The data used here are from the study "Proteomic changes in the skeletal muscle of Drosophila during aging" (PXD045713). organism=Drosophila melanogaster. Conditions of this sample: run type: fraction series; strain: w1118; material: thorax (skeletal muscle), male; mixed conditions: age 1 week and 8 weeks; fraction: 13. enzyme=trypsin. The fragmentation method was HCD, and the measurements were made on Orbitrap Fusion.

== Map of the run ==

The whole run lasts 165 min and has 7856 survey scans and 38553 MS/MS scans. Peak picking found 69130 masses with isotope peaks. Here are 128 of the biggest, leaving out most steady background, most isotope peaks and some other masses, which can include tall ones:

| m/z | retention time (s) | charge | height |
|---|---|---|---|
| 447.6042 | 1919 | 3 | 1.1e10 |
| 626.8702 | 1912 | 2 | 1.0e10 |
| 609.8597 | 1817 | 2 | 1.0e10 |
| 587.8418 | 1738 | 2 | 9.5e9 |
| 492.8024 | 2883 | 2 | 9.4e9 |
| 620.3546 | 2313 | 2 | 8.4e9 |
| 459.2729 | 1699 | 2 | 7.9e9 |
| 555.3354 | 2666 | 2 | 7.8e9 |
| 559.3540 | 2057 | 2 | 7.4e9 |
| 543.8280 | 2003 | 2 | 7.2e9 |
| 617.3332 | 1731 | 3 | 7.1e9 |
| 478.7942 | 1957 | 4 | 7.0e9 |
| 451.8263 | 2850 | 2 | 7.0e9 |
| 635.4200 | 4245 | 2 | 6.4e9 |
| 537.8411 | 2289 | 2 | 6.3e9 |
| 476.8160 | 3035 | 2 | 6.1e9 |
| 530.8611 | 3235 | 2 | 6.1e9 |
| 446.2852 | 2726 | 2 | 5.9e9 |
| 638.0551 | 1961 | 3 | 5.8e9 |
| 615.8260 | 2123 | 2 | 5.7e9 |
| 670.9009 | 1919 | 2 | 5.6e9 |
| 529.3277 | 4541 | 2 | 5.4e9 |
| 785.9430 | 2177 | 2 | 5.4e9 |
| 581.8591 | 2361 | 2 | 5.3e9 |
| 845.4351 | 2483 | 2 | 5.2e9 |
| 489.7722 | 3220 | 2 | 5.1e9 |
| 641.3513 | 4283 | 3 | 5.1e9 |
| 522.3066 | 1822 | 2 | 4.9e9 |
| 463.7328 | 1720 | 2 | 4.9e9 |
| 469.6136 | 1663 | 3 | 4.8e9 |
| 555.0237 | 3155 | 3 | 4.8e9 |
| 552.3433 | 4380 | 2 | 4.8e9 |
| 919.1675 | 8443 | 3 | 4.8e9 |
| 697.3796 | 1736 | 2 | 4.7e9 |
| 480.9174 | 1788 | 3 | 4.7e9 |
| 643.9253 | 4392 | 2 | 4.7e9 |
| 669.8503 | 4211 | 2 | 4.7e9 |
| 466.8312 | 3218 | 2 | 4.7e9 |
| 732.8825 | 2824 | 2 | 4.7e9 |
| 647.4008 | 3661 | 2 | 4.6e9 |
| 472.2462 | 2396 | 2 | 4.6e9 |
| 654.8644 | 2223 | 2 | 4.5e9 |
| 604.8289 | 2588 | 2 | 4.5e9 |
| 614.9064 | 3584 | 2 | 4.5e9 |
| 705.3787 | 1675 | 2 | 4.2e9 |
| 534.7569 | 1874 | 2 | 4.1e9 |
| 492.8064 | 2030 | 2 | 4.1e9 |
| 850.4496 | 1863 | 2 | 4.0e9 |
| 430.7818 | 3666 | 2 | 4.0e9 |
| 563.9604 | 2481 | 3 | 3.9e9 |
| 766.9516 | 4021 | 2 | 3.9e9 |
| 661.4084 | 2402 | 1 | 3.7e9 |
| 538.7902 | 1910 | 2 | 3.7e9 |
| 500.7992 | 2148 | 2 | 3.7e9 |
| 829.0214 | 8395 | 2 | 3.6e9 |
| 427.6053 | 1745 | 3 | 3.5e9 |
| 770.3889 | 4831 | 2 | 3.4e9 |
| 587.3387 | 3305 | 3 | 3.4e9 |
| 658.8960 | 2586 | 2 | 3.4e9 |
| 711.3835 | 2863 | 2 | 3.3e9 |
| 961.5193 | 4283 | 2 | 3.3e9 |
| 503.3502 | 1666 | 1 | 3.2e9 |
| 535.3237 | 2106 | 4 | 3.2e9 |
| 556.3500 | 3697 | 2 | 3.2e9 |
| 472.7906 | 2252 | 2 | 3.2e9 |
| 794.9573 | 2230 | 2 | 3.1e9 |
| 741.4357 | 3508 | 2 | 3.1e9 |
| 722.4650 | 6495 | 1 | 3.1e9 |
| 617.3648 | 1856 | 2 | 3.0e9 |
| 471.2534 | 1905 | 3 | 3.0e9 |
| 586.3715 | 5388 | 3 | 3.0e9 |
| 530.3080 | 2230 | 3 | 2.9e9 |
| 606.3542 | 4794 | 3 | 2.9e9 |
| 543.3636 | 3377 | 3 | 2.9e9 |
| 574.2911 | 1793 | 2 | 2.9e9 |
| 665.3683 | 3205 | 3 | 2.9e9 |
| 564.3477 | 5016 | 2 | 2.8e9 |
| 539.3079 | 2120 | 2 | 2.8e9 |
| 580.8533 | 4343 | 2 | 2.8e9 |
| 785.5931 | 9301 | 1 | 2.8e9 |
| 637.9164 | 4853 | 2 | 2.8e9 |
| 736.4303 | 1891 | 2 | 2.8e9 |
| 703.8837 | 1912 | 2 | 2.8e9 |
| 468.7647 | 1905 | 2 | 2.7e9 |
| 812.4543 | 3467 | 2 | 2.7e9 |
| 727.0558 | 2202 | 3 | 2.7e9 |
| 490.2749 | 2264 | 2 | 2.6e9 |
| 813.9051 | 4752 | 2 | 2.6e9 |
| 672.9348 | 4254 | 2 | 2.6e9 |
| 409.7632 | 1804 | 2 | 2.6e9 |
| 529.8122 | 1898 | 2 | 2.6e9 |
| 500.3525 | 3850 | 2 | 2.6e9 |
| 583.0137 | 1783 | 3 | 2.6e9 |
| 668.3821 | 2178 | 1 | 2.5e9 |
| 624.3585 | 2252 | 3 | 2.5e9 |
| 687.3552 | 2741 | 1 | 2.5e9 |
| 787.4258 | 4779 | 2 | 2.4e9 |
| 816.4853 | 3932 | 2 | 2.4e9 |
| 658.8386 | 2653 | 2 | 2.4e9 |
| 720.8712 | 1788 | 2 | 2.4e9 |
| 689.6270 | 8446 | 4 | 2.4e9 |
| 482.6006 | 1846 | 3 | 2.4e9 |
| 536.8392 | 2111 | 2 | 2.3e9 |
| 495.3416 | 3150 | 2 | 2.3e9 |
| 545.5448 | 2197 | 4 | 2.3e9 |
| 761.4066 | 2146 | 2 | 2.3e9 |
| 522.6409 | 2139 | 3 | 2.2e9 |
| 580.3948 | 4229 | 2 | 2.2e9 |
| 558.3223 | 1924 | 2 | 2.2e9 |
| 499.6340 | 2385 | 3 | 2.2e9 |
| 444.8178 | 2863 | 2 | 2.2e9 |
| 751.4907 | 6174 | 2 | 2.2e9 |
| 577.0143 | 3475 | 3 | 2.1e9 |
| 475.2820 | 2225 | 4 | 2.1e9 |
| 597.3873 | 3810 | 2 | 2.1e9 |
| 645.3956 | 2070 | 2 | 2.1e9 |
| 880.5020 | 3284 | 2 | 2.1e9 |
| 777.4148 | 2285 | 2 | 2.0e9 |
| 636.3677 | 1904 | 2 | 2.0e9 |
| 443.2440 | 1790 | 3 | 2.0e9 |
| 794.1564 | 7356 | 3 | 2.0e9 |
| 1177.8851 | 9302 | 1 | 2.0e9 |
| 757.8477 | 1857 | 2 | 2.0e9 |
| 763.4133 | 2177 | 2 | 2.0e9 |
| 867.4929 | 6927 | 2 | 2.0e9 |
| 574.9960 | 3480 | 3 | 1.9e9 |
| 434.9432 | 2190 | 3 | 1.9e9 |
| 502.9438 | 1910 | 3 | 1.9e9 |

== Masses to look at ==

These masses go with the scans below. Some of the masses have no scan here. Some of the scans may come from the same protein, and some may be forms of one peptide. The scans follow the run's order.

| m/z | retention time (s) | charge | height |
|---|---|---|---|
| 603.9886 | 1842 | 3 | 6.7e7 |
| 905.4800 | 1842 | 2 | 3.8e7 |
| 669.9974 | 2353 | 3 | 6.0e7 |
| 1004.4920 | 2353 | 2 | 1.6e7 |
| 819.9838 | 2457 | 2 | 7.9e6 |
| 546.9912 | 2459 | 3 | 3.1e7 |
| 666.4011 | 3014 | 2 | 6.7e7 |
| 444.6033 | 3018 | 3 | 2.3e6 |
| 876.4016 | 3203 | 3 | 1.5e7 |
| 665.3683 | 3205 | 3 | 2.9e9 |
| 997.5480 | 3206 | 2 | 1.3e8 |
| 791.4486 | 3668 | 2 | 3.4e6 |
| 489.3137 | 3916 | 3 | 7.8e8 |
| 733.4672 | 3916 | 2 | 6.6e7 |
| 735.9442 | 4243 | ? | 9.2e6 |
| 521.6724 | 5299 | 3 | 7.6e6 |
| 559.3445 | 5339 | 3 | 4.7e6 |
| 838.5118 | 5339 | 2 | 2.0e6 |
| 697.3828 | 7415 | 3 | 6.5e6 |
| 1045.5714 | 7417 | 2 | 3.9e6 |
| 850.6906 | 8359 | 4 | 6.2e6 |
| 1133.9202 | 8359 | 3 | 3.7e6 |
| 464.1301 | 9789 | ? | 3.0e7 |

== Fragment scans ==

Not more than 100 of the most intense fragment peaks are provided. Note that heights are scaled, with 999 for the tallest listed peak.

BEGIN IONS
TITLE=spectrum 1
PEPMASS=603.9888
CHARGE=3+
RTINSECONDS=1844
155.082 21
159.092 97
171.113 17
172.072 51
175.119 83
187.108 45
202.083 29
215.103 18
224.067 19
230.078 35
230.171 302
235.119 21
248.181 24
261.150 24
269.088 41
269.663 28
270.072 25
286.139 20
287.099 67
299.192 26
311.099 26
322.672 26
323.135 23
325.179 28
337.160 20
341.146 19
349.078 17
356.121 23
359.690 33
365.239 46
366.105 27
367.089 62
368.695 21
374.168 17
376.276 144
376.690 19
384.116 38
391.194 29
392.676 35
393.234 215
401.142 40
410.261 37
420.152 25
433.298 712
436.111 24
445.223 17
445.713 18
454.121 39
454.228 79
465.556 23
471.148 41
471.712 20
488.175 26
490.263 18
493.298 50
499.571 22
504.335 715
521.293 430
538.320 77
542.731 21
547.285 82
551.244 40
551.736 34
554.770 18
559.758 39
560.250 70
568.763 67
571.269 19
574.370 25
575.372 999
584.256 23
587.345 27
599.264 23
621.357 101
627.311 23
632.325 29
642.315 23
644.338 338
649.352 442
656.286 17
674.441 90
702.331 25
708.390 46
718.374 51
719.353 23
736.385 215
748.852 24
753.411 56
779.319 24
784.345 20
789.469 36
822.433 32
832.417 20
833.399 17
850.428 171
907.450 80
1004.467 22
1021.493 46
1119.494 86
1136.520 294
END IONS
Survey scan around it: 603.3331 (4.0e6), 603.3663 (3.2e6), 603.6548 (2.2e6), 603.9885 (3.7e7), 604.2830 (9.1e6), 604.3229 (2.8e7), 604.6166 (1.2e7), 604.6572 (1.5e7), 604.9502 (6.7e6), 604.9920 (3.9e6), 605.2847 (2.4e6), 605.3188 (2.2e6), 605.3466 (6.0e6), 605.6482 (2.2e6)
Top candidate: [TMT6plex]-YQQSNGNDVAAGK[TMT6plex] (confidence 0.99)
Fragment assignments: 171.113 = VA internal; 172.072 = NG internal; 187.108 = DV-CO internal; 202.083 = SN internal; 215.103 = DV internal; 230.078 = ND internal; 230.171 = intact tag; 286.139 = DVA internal; 287.099 = GND internal; 365.239 = a1; 376.276 = y1; 393.234 = b1; 401.142 = NGND internal; 433.298 = y2; 493.298 = a2; 504.335 = y3; 521.293 = b2; 575.372 = y4; 621.357 = a3; 632.325 = b3-NH3; 649.352 = b3; 674.441 = y5; 708.390 = a4; 718.374 = b4-H2O; 719.353 = b4-NH3; 736.385 = b4; 789.469 = y6; 822.433 = a5; 832.417 = b5-H2O; 833.399 = b5-NH3; 850.428 = b5; 907.450 = b6; 1004.467 = b7-NH3; 1021.493 = b7; 1119.494 = b8-NH3; 1136.520 = b8

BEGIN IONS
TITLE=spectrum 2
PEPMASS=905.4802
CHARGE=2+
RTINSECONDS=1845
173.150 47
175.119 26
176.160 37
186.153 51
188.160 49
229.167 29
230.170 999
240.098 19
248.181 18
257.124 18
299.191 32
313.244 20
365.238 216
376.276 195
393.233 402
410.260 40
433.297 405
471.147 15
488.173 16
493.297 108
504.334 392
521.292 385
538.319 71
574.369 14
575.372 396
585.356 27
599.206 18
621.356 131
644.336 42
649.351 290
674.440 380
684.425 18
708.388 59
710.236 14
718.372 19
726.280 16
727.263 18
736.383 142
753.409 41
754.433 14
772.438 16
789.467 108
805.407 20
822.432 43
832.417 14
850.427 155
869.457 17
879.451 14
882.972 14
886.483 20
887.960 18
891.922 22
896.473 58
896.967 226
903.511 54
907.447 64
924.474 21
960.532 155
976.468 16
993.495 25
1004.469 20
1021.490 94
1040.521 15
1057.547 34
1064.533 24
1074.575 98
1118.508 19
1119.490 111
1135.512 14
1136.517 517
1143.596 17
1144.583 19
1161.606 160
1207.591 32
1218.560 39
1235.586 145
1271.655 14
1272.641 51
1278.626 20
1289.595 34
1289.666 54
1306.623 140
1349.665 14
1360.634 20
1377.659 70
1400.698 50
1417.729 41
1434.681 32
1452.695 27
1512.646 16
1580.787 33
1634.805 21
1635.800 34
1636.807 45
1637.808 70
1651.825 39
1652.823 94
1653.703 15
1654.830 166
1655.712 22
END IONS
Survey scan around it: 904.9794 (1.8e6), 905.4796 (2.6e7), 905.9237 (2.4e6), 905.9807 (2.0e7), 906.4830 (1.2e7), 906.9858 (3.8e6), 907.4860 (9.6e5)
The same neutral mass as scan 1, at another charge and at about the same time. Shared peaks include scan 1's b7, b8, y1, y2, y3, y4, y5 and y6.
Top candidate: [TMT6plex]-YQQSNGNDVAAGK[TMT6plex] (confidence 0.99)
Fragment assignments: 230.170 = intact tag; 257.124 = QQ internal; 365.238 = a1; 376.276 = y1; 393.233 = b1; 433.297 = y2; 493.297 = a2; 504.334 = y3; 521.292 = b2; 575.372 = y4; 621.356 = a3; 649.351 = b3; 674.440 = y5; 708.388 = a4; 718.372 = b4-H2O; 736.383 = b4; 772.438 = y6-NH3; 789.467 = y6; 822.432 = a5; 832.417 = b5-H2O; 850.427 = b5; 879.451 = a6; 886.483 = y7-NH3; 896.473 = p-H2O++; 896.967 = p-NH3++; 903.511 = y7; 907.447 = b6; 960.532 = y8; 993.495 = a7; 1004.469 = b7-NH3; 1021.490 = b7; 1057.547 = y9-NH3; 1074.575 = y9; 1118.508 = b8-H2O; 1119.490 = b8-NH3; 1136.517 = b8; 1143.596 = y10-H2O; 1144.583 = y10-NH3; 1161.606 = y10; 1207.591 = a9; 1218.560 = b9-NH3; 1235.586 = b9; 1271.655 = y11-H2O; 1272.641 = y11-NH3; 1278.626 = a10; 1289.595 = b10-NH3; 1289.666 = y11; 1306.623 = b10; 1349.665 = a11; 1360.634 = b11-NH3; 1377.659 = b11; 1400.698 = y12-NH3; 1417.729 = y12; 1434.681 = b12

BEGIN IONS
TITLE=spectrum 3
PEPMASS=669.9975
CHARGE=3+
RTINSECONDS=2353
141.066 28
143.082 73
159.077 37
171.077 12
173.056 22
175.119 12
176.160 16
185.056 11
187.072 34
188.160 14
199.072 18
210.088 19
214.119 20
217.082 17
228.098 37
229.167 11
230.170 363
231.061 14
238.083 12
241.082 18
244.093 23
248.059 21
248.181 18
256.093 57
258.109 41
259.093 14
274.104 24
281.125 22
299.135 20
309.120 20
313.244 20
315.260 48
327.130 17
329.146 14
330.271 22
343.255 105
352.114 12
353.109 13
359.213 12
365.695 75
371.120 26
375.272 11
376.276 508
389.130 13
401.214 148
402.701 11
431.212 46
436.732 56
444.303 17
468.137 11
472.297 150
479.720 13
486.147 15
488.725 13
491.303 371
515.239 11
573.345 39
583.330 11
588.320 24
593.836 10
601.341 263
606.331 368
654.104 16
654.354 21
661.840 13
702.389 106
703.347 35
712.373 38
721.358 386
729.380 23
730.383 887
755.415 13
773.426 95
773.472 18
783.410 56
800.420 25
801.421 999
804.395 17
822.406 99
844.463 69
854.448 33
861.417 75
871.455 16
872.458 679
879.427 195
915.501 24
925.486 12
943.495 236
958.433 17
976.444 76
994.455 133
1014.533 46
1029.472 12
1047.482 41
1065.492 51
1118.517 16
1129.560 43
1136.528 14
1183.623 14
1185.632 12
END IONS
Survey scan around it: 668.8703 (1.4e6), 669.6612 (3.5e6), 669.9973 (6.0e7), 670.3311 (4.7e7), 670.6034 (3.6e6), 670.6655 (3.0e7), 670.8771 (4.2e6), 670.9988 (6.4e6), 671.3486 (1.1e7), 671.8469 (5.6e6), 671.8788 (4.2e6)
Top candidate: [TMT6plex]-IEEEAAAADGTDDDK[TMT6plex] (confidence 0.99)
Fragment assignments: 141.066 = GT-H2O internal; 143.082 = AA internal; 159.077 = GT internal; 173.056 = DG internal; 187.072 = AD internal; 199.072 = TD-H2O internal; 214.119 = AAA internal; 217.082 = TD internal; 230.170 = intact tag; 231.061 = DD internal; 241.082 = EE-H2O internal; 244.093 = ADG internal; 256.093 = DGT-H2O internal; 258.109 = AAD internal; 259.093 = EE internal; 274.104 = DGT internal; 315.260 = a1; 329.146 = AAAD internal; 343.255 = b1; 376.276 = y1; 389.130 = DGTD internal; 402.701 = y5-H2O++; 431.212 = y6-H2O++; 444.303 = a2; 472.297 = b2; 488.725 = y7-H2O++; 491.303 = y2; 573.345 = a3; 583.330 = b3-H2O; 588.320 = y3-H2O; 601.341 = b3; 606.331 = y3; 702.389 = a4; 703.347 = y4-H2O; 712.373 = b4-H2O; 721.358 = y4; 730.383 = b4; 773.426 = a5; 783.410 = b5-H2O; 801.421 = b5; 804.395 = y5-H2O; 822.406 = y5; 844.463 = a6; 854.448 = b6-H2O; 861.417 = y6-H2O; 872.458 = b6; 879.427 = y6; 915.501 = a7; 925.486 = b7-H2O; 943.495 = b7; 976.444 = y7-H2O; 994.455 = y7; 1014.533 = b8; 1047.482 = y8-H2O; 1065.492 = y8; 1118.517 = y9-H2O; 1129.560 = b9; 1136.528 = y9

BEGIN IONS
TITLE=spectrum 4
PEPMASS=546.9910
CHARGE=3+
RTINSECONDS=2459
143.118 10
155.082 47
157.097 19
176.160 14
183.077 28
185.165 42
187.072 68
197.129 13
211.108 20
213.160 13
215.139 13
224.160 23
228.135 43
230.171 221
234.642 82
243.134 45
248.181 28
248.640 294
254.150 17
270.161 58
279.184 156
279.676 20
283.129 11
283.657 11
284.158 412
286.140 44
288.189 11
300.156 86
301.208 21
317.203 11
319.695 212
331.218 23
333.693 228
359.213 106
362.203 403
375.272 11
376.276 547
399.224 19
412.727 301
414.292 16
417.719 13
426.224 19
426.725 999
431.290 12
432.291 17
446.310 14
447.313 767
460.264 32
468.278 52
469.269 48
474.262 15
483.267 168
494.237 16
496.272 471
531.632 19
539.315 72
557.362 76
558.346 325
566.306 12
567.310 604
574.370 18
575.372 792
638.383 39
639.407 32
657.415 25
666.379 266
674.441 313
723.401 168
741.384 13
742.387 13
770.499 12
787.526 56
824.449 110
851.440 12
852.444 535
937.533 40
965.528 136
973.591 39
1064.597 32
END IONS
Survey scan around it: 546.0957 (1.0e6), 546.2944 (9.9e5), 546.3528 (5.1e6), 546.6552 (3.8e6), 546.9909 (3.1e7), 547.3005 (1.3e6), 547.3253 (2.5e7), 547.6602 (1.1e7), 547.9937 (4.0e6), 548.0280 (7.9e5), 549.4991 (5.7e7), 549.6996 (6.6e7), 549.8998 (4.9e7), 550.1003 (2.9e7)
Top candidate: [TMT6plex]-EHAVGELVQAK[TMT6plex] (confidence 0.99)
Fragment assignments: 157.097 = VG internal; 185.165 = LV-CO internal; 187.072 = GE internal; 213.160 = LV internal; 215.139 = EL-CO internal; 224.160 = y2++; 228.135 = VQ internal; 230.171 = intact tag; 243.134 = EL internal; 248.640 = b2++; 279.676 = y3-NH3++; 284.158 = b3++; 286.140 = VGE internal; 288.189 = y3++; 300.156 = GEL internal; 331.218 = a1; 333.693 = b4++; 359.213 = b1; 362.203 = b5++; 376.276 = y1; 399.224 = VGEL internal; 417.719 = b6-H2O++; 426.725 = b6++; 447.313 = y2; 468.278 = a2; 474.262 = b7-H2O++; 483.267 = b7++; 496.272 = b2; 539.315 = a3; 557.362 = y3-H2O; 558.346 = y3-NH3; 567.310 = b3; 575.372 = y3; 638.383 = a4; 657.415 = y4-NH3; 666.379 = b4; 674.441 = y4; 723.401 = b5; 770.499 = y5-NH3; 787.526 = y5; 824.449 = a6; 852.444 = b6; 937.533 = a7; 965.528 = b7; 973.591 = y7; 1064.597 = b8

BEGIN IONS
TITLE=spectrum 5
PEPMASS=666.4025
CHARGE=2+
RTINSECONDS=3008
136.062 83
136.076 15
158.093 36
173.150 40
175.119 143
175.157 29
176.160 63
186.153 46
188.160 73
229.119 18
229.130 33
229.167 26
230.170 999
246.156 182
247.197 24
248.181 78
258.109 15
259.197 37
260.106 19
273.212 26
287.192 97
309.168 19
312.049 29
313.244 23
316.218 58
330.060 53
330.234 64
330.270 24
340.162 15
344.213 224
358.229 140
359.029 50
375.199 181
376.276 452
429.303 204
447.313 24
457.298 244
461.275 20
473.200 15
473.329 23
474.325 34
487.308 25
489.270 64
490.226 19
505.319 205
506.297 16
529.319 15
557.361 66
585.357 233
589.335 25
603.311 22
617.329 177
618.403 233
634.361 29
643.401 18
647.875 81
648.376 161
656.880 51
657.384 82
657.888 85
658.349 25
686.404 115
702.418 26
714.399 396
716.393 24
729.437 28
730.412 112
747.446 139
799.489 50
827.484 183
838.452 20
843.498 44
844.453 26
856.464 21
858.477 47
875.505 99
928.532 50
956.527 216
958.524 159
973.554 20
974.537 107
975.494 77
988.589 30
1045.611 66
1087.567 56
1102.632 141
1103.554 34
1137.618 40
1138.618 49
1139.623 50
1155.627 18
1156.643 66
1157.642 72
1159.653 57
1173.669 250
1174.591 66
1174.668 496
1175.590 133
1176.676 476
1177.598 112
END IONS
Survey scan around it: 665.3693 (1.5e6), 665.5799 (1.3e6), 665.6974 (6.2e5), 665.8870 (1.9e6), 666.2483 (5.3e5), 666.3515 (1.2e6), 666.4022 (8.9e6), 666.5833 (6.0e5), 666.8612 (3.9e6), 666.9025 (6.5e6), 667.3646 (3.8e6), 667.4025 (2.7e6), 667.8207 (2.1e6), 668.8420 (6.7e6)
Top candidate: [TMT6plex]-GGLQELEK[TMT6plex] (confidence 0.99)
Fragment assignments: 230.170 = intact tag; 259.197 = a1; 287.192 = b1; 316.218 = a2; 344.213 = b2; 376.276 = y1; 429.303 = a3; 457.298 = b3; 487.308 = y2-H2O; 505.319 = y2; 557.361 = a4; 585.357 = b4; 618.403 = y3; 657.888 = p-NH3++; 686.404 = a5; 714.399 = b5; 729.437 = y4-H2O; 730.412 = y4-NH3; 747.446 = y4; 799.489 = a6; 827.484 = b6; 858.477 = y5-NH3; 875.505 = y5; 928.532 = a7; 956.527 = b7; 988.589 = y6; 1045.611 = y7

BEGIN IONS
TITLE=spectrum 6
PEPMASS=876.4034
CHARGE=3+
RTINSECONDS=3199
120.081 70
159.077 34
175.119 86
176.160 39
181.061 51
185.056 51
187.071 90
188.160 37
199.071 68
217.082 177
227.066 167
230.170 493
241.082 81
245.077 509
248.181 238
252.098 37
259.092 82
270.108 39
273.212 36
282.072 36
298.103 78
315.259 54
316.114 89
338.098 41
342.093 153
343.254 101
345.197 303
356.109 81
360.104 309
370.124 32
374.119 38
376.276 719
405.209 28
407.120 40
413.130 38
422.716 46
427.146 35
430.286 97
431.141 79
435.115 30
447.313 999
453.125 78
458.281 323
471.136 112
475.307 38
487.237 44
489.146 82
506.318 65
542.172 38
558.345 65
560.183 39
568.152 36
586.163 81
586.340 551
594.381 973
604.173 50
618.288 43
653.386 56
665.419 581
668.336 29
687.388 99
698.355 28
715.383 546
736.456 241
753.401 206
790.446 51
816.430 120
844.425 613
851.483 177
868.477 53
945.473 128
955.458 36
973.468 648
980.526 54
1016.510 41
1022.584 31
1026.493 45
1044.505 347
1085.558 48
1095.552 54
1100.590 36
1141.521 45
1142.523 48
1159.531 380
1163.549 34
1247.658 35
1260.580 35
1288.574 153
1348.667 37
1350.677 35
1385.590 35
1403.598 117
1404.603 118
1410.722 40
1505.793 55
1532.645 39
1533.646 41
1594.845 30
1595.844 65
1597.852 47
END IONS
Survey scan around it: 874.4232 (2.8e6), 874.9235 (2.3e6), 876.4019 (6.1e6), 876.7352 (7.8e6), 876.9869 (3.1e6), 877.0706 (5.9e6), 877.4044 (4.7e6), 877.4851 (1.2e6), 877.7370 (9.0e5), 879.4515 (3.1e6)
Top candidate: [TMT6plex]-DIQEEEADEDEDEDAAFAK[TMT6plex] (confidence 0.99)
Fragment assignments: 120.081 = F immonium; 159.077 = AD-CO internal; 187.071 = AD internal; 217.082 = DE-CO internal; 227.066 = DE-H2O internal; 230.170 = intact tag; 241.082 = EE-H2O internal; 245.077 = DE internal; 259.092 = EE internal; 298.103 = EAD-H2O internal; 316.114 = EAD internal; 342.093 = DED-H2O internal; 345.197 = b1; 356.109 = EDE-H2O internal; 360.104 = DED internal; 374.119 = EDE internal; 376.276 = y1; 430.286 = a2; 431.141 = ADED internal; 447.313 = y2; 458.281 = b2; 489.146 = DEDE internal; 558.345 = a3; 586.340 = b3; 594.381 = y3; 665.419 = y4; 687.388 = a4; 698.355 = b4-NH3; 715.383 = b4; 736.456 = y5; 816.430 = a5; 844.425 = b5; 851.483 = y6; 945.473 = a6; 955.458 = b6-H2O; 973.468 = b6; 980.526 = y7; 1016.510 = a7; 1026.493 = b7-H2O; 1044.505 = b7; 1095.552 = y8; 1141.521 = b8-H2O; 1142.523 = b8-H2O iso1; 1159.531 = b8; 1260.580 = a9; 1288.574 = b9; 1385.590 = b10-H2O; 1403.598 = b10; 1404.603 = b10 iso1; 1532.645 = b11; 1533.646 = b11 iso1

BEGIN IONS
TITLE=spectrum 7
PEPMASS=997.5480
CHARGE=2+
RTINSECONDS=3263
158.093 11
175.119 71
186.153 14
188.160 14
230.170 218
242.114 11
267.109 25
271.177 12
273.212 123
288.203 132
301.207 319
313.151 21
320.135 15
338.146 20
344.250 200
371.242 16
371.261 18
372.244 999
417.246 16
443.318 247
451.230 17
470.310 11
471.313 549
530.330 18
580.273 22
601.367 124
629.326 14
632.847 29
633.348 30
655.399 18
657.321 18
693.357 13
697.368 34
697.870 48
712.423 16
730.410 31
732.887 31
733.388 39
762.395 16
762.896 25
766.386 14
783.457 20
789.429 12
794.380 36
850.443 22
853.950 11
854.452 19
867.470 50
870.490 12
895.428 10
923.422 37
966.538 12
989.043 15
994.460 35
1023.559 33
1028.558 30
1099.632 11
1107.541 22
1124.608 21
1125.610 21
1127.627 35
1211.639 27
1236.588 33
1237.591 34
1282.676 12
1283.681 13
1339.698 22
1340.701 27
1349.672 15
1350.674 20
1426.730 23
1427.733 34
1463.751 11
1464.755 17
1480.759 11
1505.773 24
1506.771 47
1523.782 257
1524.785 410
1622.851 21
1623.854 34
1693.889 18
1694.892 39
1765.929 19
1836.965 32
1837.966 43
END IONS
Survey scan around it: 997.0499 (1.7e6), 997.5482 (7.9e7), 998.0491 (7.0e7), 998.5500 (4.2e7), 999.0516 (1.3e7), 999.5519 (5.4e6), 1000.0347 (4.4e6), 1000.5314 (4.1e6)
Top candidate: [TMT6plex]-AAVPSGASTGVHEALELR (confidence 0.99)
Fragment assignments: 158.093 = y1-NH3; 175.119 = y1; 230.170 = intact tag; 242.114 = PSG internal; 267.109 = HE internal; 271.177 = y2-NH3; 273.212 = a1; 288.203 = y2; 301.207 = b1; 313.151 = PSGA internal; 320.135 = HEA-H2O internal; 338.146 = HEA internal; 344.250 = a2; 372.244 = b2; 417.246 = y3; 443.318 = a3; 451.230 = HEAL internal; 471.313 = b3; 530.330 = y4; 601.367 = y5; 632.847 = b12++; 633.348 = b12++ iso1; 655.399 = b5; 697.368 = b13++; 697.870 = b13++ iso1; 712.423 = b6; 730.410 = y6; 732.887 = b14++; 733.388 = b14++ iso1; 762.395 = y15++; 762.896 = y15++ iso1; 783.457 = b7; 789.429 = b15++; 850.443 = y7-NH3; 853.950 = b16++; 854.452 = b16++ iso1; 867.470 = y7; 870.490 = b8; 966.538 = y8; 989.043 = p-NH3++; 1023.559 = y9; 1028.558 = b10; 1099.632 = a11; 1124.608 = y10; 1125.610 = y10 iso1; 1127.627 = b11; 1211.639 = y11; 1282.676 = y12; 1283.681 = y12 iso1; 1339.698 = y13; 1340.701 = y13 iso1; 1426.730 = y14; 1427.733 = y14 iso1; 1464.755 = b14; 1505.773 = y15-H2O; 1523.782 = y15; 1524.785 = y15 iso1; 1622.851 = y16; 1623.854 = y16 iso1; 1693.889 = y17

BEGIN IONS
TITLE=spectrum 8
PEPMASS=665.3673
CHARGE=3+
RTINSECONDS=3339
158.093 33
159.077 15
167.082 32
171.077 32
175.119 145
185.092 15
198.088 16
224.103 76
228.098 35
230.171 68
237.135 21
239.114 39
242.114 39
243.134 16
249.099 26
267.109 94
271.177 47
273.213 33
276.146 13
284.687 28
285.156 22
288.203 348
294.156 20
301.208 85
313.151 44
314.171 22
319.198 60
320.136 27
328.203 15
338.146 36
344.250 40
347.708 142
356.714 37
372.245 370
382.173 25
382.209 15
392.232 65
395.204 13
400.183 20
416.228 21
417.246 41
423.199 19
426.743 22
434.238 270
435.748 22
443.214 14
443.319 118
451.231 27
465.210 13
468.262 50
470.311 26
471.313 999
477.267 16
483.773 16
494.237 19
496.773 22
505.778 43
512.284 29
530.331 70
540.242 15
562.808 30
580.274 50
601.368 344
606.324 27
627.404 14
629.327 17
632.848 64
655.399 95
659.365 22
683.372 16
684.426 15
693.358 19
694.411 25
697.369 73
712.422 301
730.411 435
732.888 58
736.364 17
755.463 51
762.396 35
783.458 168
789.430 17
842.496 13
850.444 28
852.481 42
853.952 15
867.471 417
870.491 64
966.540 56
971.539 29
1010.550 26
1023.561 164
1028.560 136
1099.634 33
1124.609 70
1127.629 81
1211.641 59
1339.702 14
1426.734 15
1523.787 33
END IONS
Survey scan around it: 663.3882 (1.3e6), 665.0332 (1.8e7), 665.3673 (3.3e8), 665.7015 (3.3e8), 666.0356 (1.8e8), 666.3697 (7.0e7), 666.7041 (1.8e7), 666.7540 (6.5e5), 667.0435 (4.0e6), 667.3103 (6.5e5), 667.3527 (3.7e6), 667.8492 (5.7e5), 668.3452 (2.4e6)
The same neutral mass as scan 7, in a different charge state. Shared peaks include scan 7's y8, y9, y10, y11, y13, y14, y15 and y15++.
Top candidate: [TMT6plex]-AAVPSGASTGVHEALELR (confidence 0.99)
Fragment assignments: 158.093 = y1-NH3; 159.077 = AS internal; 167.082 = PS-H2O internal; 175.119 = y1; 185.092 = PS internal; 224.103 = PSG-H2O internal; 230.171 = intact tag; 237.135 = VH internal; 239.114 = HE-CO internal; 242.114 = PSG internal; 243.134 = LE internal; 249.099 = HE-H2O internal; 267.109 = HE internal; 271.177 = y2-NH3; 273.213 = a1; 288.203 = y2; 294.156 = GVH internal; 301.208 = b1; 313.151 = PSGA internal; 314.171 = EAL internal; 320.136 = HEA-H2O internal; 338.146 = HEA internal; 344.250 = a2; 372.245 = b2; 395.204 = TGVH internal; 400.183 = PSGAS internal; 417.246 = y3; 423.199 = GVHE internal; 434.238 = y7++; 443.214 = EALE internal; 443.319 = a3; 451.231 = HEAL internal; 471.313 = b3; 483.773 = y8++; 512.284 = y9++; 530.331 = y4; 562.808 = y10++; 601.368 = y5; 606.324 = y11++; 627.404 = a5; 632.848 = b12++; 655.399 = b5; 659.365 = p-H2O+++; 684.426 = a6; 694.411 = b6-H2O; 697.369 = b13++; 712.422 = b6; 730.411 = y6; 732.888 = b14++; 755.463 = a7; 762.396 = y15++; 783.458 = b7; 789.430 = b15++; 842.496 = a8; 850.444 = y7-NH3; 852.481 = b8-H2O; 853.952 = b16++; 867.471 = y7; 870.491 = b8; 966.540 = y8; 971.539 = b9; 1010.550 = b10-H2O; 1023.561 = y9; 1028.560 = b10; 1099.634 = a11; 1124.609 = y10; 1127.629 = b11; 1211.641 = y11; 1339.702 = y13; 1426.734 = y14; 1523.787 = y15

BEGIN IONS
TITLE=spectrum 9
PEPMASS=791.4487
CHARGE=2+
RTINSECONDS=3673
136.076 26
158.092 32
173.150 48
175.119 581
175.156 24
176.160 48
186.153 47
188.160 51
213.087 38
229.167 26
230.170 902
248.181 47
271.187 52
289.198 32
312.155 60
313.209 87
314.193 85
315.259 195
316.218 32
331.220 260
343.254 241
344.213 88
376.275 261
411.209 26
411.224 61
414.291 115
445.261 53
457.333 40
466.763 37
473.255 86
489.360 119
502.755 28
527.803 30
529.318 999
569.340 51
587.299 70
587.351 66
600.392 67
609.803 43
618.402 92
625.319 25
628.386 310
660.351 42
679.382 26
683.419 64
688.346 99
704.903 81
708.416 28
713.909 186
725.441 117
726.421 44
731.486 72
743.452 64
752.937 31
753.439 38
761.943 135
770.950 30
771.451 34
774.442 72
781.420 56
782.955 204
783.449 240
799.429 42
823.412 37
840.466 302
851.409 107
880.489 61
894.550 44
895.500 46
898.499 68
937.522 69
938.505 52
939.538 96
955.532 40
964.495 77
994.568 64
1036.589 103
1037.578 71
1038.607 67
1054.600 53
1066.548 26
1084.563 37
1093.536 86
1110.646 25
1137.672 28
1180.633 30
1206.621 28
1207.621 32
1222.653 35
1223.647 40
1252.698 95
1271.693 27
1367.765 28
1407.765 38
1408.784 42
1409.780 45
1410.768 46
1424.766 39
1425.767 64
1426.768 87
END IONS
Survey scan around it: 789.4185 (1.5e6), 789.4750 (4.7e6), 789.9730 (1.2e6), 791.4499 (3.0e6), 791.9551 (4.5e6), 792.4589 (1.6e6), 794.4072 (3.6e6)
Top candidate: [TMT6plex]-NENTYLELK[TMT6plex] (confidence 0.90)
Fragment assignments: 136.076 = Y immonium; 230.170 = intact tag; 316.218 = a1; 344.213 = b1; 376.275 = y1; 445.261 = a2; 473.255 = b2; 489.360 = y2; 587.299 = b3; 600.392 = y3-H2O; 618.402 = y3; 660.351 = a4; 688.346 = b4; 731.486 = y4; 823.412 = a5; 851.409 = b5; 894.550 = y5; 964.495 = b6; 1093.536 = b7; 1206.621 = b8; 1207.621 = b8 iso1

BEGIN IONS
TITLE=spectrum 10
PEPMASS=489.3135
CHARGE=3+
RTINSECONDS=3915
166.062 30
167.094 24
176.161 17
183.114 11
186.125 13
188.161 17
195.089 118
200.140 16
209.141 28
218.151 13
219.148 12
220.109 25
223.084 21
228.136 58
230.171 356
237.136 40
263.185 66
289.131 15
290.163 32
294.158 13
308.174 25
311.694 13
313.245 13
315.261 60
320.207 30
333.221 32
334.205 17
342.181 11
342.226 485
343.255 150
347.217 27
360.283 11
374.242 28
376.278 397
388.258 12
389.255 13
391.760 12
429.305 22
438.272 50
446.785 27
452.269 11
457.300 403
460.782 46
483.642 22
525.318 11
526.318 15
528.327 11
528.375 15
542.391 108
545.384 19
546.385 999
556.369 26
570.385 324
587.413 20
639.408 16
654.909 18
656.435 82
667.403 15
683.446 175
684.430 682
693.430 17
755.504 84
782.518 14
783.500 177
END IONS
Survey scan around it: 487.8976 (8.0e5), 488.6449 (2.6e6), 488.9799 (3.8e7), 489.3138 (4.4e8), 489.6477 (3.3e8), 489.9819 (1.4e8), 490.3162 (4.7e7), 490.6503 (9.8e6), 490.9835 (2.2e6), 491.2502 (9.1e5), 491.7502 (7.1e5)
Top candidate: [TMT6plex]-LNLNVHGLK[TMT6plex] (confidence 0.99)
Fragment assignments: 167.094 = HG-CO internal; 195.089 = HG internal; 200.140 = NL-CO internal; 209.141 = VH-CO internal; 228.136 = NL internal; 230.171 = intact tag; 237.136 = VH internal; 294.158 = VHG internal; 308.174 = HGL internal; 315.261 = a1; 342.181 = NLN internal; 342.226 = y4++; 343.255 = b1; 376.278 = y1; 391.760 = y5++; 429.305 = a2; 452.269 = b6-NH3++; 457.300 = b2; 460.782 = b6++; 483.642 = p-NH3+++; 528.375 = y3-H2O; 542.391 = a3; 546.385 = y3; 570.385 = b3; 656.435 = a4; 667.403 = b4-NH3; 683.446 = y4; 684.430 = b4; 755.504 = a5; 782.518 = y5; 783.500 = b5

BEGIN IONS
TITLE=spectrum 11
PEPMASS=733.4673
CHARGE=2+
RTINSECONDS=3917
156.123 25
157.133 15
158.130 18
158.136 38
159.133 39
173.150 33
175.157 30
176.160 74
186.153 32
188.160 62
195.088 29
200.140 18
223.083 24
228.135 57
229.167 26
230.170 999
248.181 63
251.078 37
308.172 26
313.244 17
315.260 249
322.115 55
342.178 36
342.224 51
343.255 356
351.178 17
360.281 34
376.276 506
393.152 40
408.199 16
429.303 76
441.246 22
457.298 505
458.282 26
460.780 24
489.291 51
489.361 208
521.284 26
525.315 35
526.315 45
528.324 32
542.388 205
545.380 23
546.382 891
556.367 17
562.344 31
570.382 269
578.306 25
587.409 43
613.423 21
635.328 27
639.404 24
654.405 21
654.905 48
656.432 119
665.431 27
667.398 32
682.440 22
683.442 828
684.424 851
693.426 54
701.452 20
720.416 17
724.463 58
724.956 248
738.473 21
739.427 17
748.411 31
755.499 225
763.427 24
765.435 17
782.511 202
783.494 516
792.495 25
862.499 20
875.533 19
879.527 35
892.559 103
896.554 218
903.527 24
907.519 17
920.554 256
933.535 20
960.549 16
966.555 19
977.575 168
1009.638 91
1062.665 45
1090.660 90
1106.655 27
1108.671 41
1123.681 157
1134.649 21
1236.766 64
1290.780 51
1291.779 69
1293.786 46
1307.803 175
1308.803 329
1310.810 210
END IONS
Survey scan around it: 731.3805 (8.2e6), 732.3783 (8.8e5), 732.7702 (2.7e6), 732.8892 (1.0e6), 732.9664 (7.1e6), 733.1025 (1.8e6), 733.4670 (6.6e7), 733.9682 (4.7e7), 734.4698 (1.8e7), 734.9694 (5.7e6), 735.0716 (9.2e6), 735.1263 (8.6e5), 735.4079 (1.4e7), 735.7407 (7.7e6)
The same neutral mass as scan 10, at another charge and at about the same time. Shared peaks include scan 10's b4, b5, b6++, y1, y3, y4, y4++ and y5.
Top candidate: [TMT6plex]-LNLNVHGLK[TMT6plex] (confidence 0.99)
Fragment assignments: 195.088 = HG internal; 200.140 = NL-CO internal; 228.135 = NL internal; 230.170 = intact tag; 308.172 = HGL internal; 315.260 = a1; 342.178 = NLN internal; 342.224 = y4++; 343.255 = b1; 351.178 = NVH internal; 376.276 = y1; 408.199 = NVHG internal; 429.303 = a2; 441.246 = NLNV internal; 457.298 = b2; 460.780 = b6++; 489.291 = b7++; 489.361 = y2; 542.388 = a3; 546.382 = y3; 562.344 = y8++; 570.382 = b3; 656.432 = a4; 665.431 = y4-H2O; 667.398 = b4-NH3; 683.442 = y4; 684.424 = b4; 724.463 = p-H2O++; 724.956 = p-NH3++; 755.499 = a5; 782.511 = y5; 783.494 = b5; 879.527 = y6-NH3; 892.559 = a6; 896.554 = y6; 903.527 = b6-NH3; 920.554 = b6; 960.549 = b7-NH3; 977.575 = b7; 1009.638 = y7; 1062.665 = a8; 1090.660 = b8; 1106.655 = y8-NH3; 1123.681 = y8

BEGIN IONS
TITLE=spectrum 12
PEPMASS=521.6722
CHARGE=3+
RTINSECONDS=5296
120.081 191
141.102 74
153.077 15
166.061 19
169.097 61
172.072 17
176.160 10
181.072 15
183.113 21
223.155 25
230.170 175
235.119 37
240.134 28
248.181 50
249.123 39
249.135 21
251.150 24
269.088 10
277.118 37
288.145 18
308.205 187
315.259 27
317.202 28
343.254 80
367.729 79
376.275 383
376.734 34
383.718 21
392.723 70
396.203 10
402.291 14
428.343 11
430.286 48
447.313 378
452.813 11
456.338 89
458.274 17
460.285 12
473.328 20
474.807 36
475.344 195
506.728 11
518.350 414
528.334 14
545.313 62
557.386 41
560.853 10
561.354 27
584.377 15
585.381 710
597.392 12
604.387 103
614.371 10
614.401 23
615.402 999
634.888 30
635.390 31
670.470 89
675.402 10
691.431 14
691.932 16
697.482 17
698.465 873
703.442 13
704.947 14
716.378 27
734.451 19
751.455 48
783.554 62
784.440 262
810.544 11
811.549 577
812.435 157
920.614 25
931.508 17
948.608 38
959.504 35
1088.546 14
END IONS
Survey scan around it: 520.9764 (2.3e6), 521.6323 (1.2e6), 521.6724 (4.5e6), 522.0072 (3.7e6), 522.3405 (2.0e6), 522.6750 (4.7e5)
Top candidate: [TMT6plex]-LLEIIHPAAK[TMT6plex] (confidence 0.99)
Fragment assignments: 141.102 = PA-CO internal; 169.097 = PA internal; 223.155 = IH-CO internal; 230.170 = intact tag; 235.119 = HP internal; 240.134 = PAA internal; 251.150 = IH internal; 308.205 = y4++; 315.259 = a1; 343.254 = b1; 376.275 = y1; 376.734 = y5++; 428.343 = a2; 430.286 = y2-NH3; 447.313 = y2; 456.338 = b2; 474.807 = b6++; 518.350 = y3; 557.386 = a3; 585.381 = b3; 597.392 = y4-H2O; 615.402 = y4; 670.470 = a4; 698.465 = b4; 783.554 = a5; 811.549 = b5; 920.614 = a6; 948.608 = b6

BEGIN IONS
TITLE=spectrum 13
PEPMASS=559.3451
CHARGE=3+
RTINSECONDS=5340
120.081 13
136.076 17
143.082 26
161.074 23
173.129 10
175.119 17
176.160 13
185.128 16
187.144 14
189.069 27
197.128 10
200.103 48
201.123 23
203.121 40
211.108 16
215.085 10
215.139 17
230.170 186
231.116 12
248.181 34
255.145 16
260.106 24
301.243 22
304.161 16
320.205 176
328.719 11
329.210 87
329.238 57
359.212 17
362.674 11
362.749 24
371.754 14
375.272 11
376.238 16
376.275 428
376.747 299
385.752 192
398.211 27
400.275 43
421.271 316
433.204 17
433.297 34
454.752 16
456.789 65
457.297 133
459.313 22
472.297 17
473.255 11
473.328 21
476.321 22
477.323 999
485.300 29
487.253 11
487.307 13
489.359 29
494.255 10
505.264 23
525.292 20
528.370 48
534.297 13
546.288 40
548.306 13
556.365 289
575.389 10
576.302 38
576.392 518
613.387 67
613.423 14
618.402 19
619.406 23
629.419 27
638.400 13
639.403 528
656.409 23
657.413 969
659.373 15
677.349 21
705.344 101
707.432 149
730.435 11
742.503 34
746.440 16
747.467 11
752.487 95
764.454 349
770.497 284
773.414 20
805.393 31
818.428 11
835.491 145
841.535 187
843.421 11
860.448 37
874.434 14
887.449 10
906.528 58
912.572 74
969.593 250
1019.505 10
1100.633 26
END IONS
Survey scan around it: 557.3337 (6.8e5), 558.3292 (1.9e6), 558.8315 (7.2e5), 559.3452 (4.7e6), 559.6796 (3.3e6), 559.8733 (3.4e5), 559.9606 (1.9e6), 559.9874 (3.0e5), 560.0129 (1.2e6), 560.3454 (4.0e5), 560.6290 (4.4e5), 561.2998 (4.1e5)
Top candidate: [TMT6plex]-VAGVTIAAGMVTK[TMT6plex] (confidence 0.99)
Fragment assignments: 143.082 = AA internal; 161.074 = GM-CO internal; 173.129 = VT-CO internal; 185.128 = IA internal; 187.144 = TI-CO internal; 189.069 = GM internal; 197.128 = TI-H2O internal; 200.103 = AAG internal; 201.123 = VT internal; 203.121 = MV-CO internal; 215.139 = TI internal; 230.170 = intact tag; 231.116 = MV internal; 260.106 = AGM internal; 301.243 = a1; 329.238 = b1; 376.275 = y1; 400.275 = b2; 457.297 = b3; 459.313 = y2-H2O; 477.323 = y2; 528.370 = a4; 556.365 = b4; 576.392 = y3; 629.419 = a5; 639.403 = b5-H2O; 657.413 = b5; 707.432 = y4; 742.503 = a6; 746.440 = y5-H2O; 752.487 = b6-H2O; 764.454 = y5; 770.497 = b6; 835.491 = y6; 841.535 = b7; 906.528 = y7; 912.572 = b8; 969.593 = b9; 1100.633 = b10

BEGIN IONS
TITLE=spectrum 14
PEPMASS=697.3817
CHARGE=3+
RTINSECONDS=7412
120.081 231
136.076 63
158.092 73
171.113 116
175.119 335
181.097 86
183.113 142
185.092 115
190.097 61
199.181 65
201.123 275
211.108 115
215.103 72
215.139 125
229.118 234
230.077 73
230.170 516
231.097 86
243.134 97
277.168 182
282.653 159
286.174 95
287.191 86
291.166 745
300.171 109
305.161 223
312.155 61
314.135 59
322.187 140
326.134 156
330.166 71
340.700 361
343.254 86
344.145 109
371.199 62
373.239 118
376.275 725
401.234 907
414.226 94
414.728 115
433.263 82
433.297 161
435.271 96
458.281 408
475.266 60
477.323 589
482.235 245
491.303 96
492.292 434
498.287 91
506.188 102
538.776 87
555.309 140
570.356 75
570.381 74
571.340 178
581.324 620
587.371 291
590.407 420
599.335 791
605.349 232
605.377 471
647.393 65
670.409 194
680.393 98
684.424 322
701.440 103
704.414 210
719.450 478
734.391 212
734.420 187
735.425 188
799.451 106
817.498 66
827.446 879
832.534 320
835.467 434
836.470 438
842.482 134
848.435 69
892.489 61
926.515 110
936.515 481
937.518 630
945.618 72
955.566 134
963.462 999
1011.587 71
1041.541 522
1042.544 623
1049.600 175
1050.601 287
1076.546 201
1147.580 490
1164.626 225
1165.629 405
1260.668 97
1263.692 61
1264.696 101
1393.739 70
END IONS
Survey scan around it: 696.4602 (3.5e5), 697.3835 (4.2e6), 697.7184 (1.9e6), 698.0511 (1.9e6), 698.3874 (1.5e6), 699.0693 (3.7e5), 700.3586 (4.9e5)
Top candidate: [TMT6plex]-GNPTVEVDLTTELGLFR (confidence 0.99)
Fragment assignments: 120.081 = F immonium; 158.092 = y1-NH3; 175.119 = y1; 230.170 = intact tag; 287.191 = b1; 305.161 = y2-NH3; 312.155 = TVE-H2O internal; 322.187 = y2; 326.134 = EVD-H2O internal; 330.166 = TVE internal; 344.145 = EVD internal; 373.239 = a2; 401.234 = b2; 435.271 = y3; 475.266 = y4-NH3; 492.292 = y4; 498.287 = b3; 571.340 = a4; 581.324 = b4-H2O; 599.335 = b4; 605.377 = y5; 680.393 = b5-H2O; 734.420 = y6; 799.451 = a6; 827.446 = b6; 835.467 = y7; 836.470 = y7 iso1; 926.515 = b7; 936.515 = y8; 1041.541 = b8; 1042.544 = b8 iso1; 1049.600 = y9; 1164.626 = y10; 1263.692 = y11

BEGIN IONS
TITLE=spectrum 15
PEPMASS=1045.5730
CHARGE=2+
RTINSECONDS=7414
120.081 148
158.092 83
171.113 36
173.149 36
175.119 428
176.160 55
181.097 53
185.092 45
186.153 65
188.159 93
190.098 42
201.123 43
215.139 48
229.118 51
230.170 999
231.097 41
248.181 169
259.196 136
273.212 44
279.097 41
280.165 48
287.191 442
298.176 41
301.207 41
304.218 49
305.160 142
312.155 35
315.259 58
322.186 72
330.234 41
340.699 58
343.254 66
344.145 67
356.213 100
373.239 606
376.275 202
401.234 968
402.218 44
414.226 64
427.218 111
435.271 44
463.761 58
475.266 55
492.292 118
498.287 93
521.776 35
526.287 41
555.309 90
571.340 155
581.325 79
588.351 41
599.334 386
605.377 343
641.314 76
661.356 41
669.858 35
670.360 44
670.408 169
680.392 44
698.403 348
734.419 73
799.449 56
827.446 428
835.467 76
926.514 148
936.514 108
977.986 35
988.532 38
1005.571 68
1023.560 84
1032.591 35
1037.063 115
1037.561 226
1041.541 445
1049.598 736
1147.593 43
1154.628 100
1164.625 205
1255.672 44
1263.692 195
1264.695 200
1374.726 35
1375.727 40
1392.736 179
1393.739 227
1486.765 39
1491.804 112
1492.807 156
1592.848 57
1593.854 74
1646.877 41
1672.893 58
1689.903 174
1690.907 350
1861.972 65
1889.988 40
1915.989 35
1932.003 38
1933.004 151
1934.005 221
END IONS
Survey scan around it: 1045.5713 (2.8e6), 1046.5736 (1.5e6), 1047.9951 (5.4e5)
The same neutral mass as scan 14, at another charge and at about the same time. Shared peaks include that scan's y4, y5, y6, y7, y8, y9, y10 and y11.
Top candidate: [TMT6plex]-GNPTVEVDLTTELGLFR (confidence 0.99)
Fragment assignments: 120.081 = F immonium; 158.092 = y1-NH3; 171.113 = LG internal; 175.119 = y1; 201.123 = TV internal; 215.139 = LT internal; 229.118 = VE internal; 230.170 = intact tag; 231.097 = TE internal; 259.196 = a1; 280.165 = PTV-H2O internal; 287.191 = b1; 298.176 = PTV internal; 305.160 = y2-NH3; 322.186 = y2; 344.145 = EVD internal; 373.239 = a2; 401.234 = b2; 427.218 = PTVE internal; 435.271 = y3; 475.266 = y4-NH3; 492.292 = y4; 498.287 = b3; 526.287 = PTVEV internal; 571.340 = a4; 581.325 = b4-H2O; 588.351 = y5-NH3; 599.334 = b4; 605.377 = y5; 641.314 = PTVEVD internal; 670.408 = a5; 680.392 = b5-H2O; 698.403 = b5; 734.419 = y6; 799.449 = a6; 827.446 = b6; 835.467 = y7; 926.514 = b7; 936.514 = y8; 1037.063 = p-NH3++; 1037.561 = p-NH3++ iso1; 1041.541 = b8; 1049.598 = y9; 1147.593 = y10-NH3; 1154.628 = b9; 1164.625 = y10; 1255.672 = b10; 1263.692 = y11; 1264.695 = y11 iso1; 1374.726 = y12-H2O; 1375.727 = y12-H2O iso1; 1392.736 = y12; 1393.739 = y12 iso1; 1491.804 = y13; 1492.807 = y13 iso1; 1592.848 = y14; 1593.854 = y14 iso1; 1689.903 = y15; 1690.907 = y15 iso1

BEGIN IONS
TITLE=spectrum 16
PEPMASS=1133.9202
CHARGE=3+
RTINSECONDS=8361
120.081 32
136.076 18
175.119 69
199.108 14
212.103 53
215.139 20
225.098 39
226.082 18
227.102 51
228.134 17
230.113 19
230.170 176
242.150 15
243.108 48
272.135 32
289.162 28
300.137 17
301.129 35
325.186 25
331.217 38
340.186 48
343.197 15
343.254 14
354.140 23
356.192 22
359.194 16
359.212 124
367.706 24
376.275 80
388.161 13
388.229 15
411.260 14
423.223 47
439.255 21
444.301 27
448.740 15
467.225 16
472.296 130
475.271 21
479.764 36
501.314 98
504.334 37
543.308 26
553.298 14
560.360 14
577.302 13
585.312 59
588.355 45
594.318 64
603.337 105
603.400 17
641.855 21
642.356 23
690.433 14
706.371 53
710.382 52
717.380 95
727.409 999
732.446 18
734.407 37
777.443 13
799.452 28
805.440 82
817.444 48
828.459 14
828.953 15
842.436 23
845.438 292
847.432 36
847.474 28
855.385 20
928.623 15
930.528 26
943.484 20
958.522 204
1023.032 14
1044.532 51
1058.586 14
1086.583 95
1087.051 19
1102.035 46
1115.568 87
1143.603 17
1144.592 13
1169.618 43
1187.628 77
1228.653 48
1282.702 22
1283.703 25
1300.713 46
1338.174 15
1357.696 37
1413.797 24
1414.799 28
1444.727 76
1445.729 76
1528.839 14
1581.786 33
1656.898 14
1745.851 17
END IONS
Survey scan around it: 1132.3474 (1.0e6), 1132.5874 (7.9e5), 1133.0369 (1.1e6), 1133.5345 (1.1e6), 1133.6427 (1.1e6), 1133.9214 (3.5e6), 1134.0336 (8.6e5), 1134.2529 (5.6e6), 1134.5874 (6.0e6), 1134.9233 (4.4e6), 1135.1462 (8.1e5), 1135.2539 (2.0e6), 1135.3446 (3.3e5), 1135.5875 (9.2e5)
Top candidate: [TMT6plex]-ELMNQIQTLLNQYHSEIATTDPELVNR (confidence 0.99)
Fragment assignments: 136.076 = Y immonium; 175.119 = y1; 199.108 = PE-CO internal; 212.103 = QT-H2O internal; 215.139 = TL internal; 225.098 = HS internal; 227.102 = PE internal; 228.134 = LN internal; 230.113 = QT internal; 230.170 = intact tag; 242.150 = QI internal; 243.108 = NQ internal; 272.135 = y2-NH3; 289.162 = y2; 301.129 = YH internal; 325.186 = IQT-H2O internal; 331.217 = a1; 340.186 = PEL internal; 343.197 = IQT internal; 354.140 = HSE internal; 356.192 = NQI internal; 359.212 = b1; 388.161 = YHS internal; 388.229 = y3; 439.255 = PELV internal; 444.301 = a2; 467.225 = HSEI internal; 472.296 = b2; 501.314 = y4; 553.298 = PELVN internal; 603.337 = b3; 710.382 = y6-NH3; 717.380 = b4; 727.409 = y6; 817.444 = a5; 842.436 = y7; 845.438 = b5; 930.528 = a6; 943.484 = y8; 958.522 = b6; 1044.532 = y9; 1058.586 = a7; 1086.583 = b7; 1115.568 = y10; 1169.618 = b8-H2O; 1187.628 = b8; 1228.653 = y11; 1282.702 = b9-H2O; 1283.703 = b9-H2O iso1; 1300.713 = b9; 1357.696 = y12; 1413.797 = b10; 1414.799 = b10 iso1; 1444.727 = y13; 1445.729 = y13 iso1; 1581.786 = y14

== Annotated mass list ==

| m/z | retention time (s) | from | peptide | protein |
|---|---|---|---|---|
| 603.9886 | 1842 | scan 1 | [TMT6plex]-YQQSNGNDVAAGK[TMT6plex] | Synaptic plasticity regulator PANTS (Q4QPU3) |
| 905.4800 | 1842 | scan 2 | [TMT6plex]-YQQSNGNDVAAGK[TMT6plex] | Synaptic plasticity regulator PANTS (Q4QPU3) |
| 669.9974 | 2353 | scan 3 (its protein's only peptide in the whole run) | [TMT6plex]-IEEEAAAADGTDDDK[TMT6plex] | DENR (rests on one peptide) |
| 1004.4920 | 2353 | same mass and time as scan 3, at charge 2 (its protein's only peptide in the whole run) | [TMT6plex]-IEEEAAAADGTDDDK[TMT6plex] | DENR (rests on one peptide) |
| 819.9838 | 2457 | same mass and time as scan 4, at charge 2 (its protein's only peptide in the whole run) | [TMT6plex]-EHAVGELVQAK[TMT6plex] | Atg9 (rests on one peptide) |
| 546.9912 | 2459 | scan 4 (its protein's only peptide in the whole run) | [TMT6plex]-EHAVGELVQAK[TMT6plex] | Atg9 (rests on one peptide) |
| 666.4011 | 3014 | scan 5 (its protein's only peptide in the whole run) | [TMT6plex]-GGLQELEK[TMT6plex] | Spn31A (rests on one peptide) |
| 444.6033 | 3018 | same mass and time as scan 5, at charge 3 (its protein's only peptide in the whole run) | [TMT6plex]-GGLQELEK[TMT6plex] | Spn31A (rests on one peptide) |
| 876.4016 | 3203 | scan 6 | [TMT6plex]-DIQEEEADEDEDEDAAFAK[TMT6plex] | HBS1 |
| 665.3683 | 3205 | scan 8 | [TMT6plex]-AAVPSGASTGVHEALELR | Eno |
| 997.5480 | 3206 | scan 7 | [TMT6plex]-AAVPSGASTGVHEALELR | Eno |
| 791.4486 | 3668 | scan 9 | [TMT6plex]-NENTYLELK[TMT6plex] | Synaptic plasticity regulator PANTS (Q4QPU3) |
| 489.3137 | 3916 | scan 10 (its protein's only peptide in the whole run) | [TMT6plex]-LNLNVHGLK[TMT6plex] | Dhrs4 (rests on one peptide) |
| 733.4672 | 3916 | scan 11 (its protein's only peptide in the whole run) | [TMT6plex]-LNLNVHGLK[TMT6plex] | Dhrs4 (rests on one peptide) |
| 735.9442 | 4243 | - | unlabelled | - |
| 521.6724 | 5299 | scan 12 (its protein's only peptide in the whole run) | [TMT6plex]-LLEIIHPAAK[TMT6plex] | CCT7 (rests on one peptide) |
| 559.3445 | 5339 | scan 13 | [TMT6plex]-VAGVTIAAGMVTK[TMT6plex] | HBS1 |
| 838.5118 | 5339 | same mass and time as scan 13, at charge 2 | [TMT6plex]-VAGVTIAAGMVTK[TMT6plex] | HBS1 |
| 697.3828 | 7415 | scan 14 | [TMT6plex]-GNPTVEVDLTTELGLFR | Eno |
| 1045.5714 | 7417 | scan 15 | [TMT6plex]-GNPTVEVDLTTELGLFR | Eno |
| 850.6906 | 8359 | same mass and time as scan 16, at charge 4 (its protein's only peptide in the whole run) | [TMT6plex]-ELMNQIQTLLNQYHSEIATTDPELVNR | CG9588 (rests on one peptide) |
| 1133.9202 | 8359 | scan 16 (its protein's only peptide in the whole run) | [TMT6plex]-ELMNQIQTLLNQYHSEIATTDPELVNR | CG9588 (rests on one peptide) |
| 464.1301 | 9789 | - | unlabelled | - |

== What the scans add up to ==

- Scans 1, 2 and 9: 2 peptides of Synaptic plasticity regulator PANTS (Dmel\CG15908, Q4QPU3). These scans cover residues 70-82 and 127-135 of its 156 residues.
- Scans 6 and 13: 2 peptides of Protein HBS1 (HBS1, Q9W074). These scans cover residues 61-79 and 656-668 of its 670 residues.
- Scans 7, 8, 14 and 15: 2 peptides of Enolase (Eno, P15007). These scans cover residues 83-117 of its 500 residues.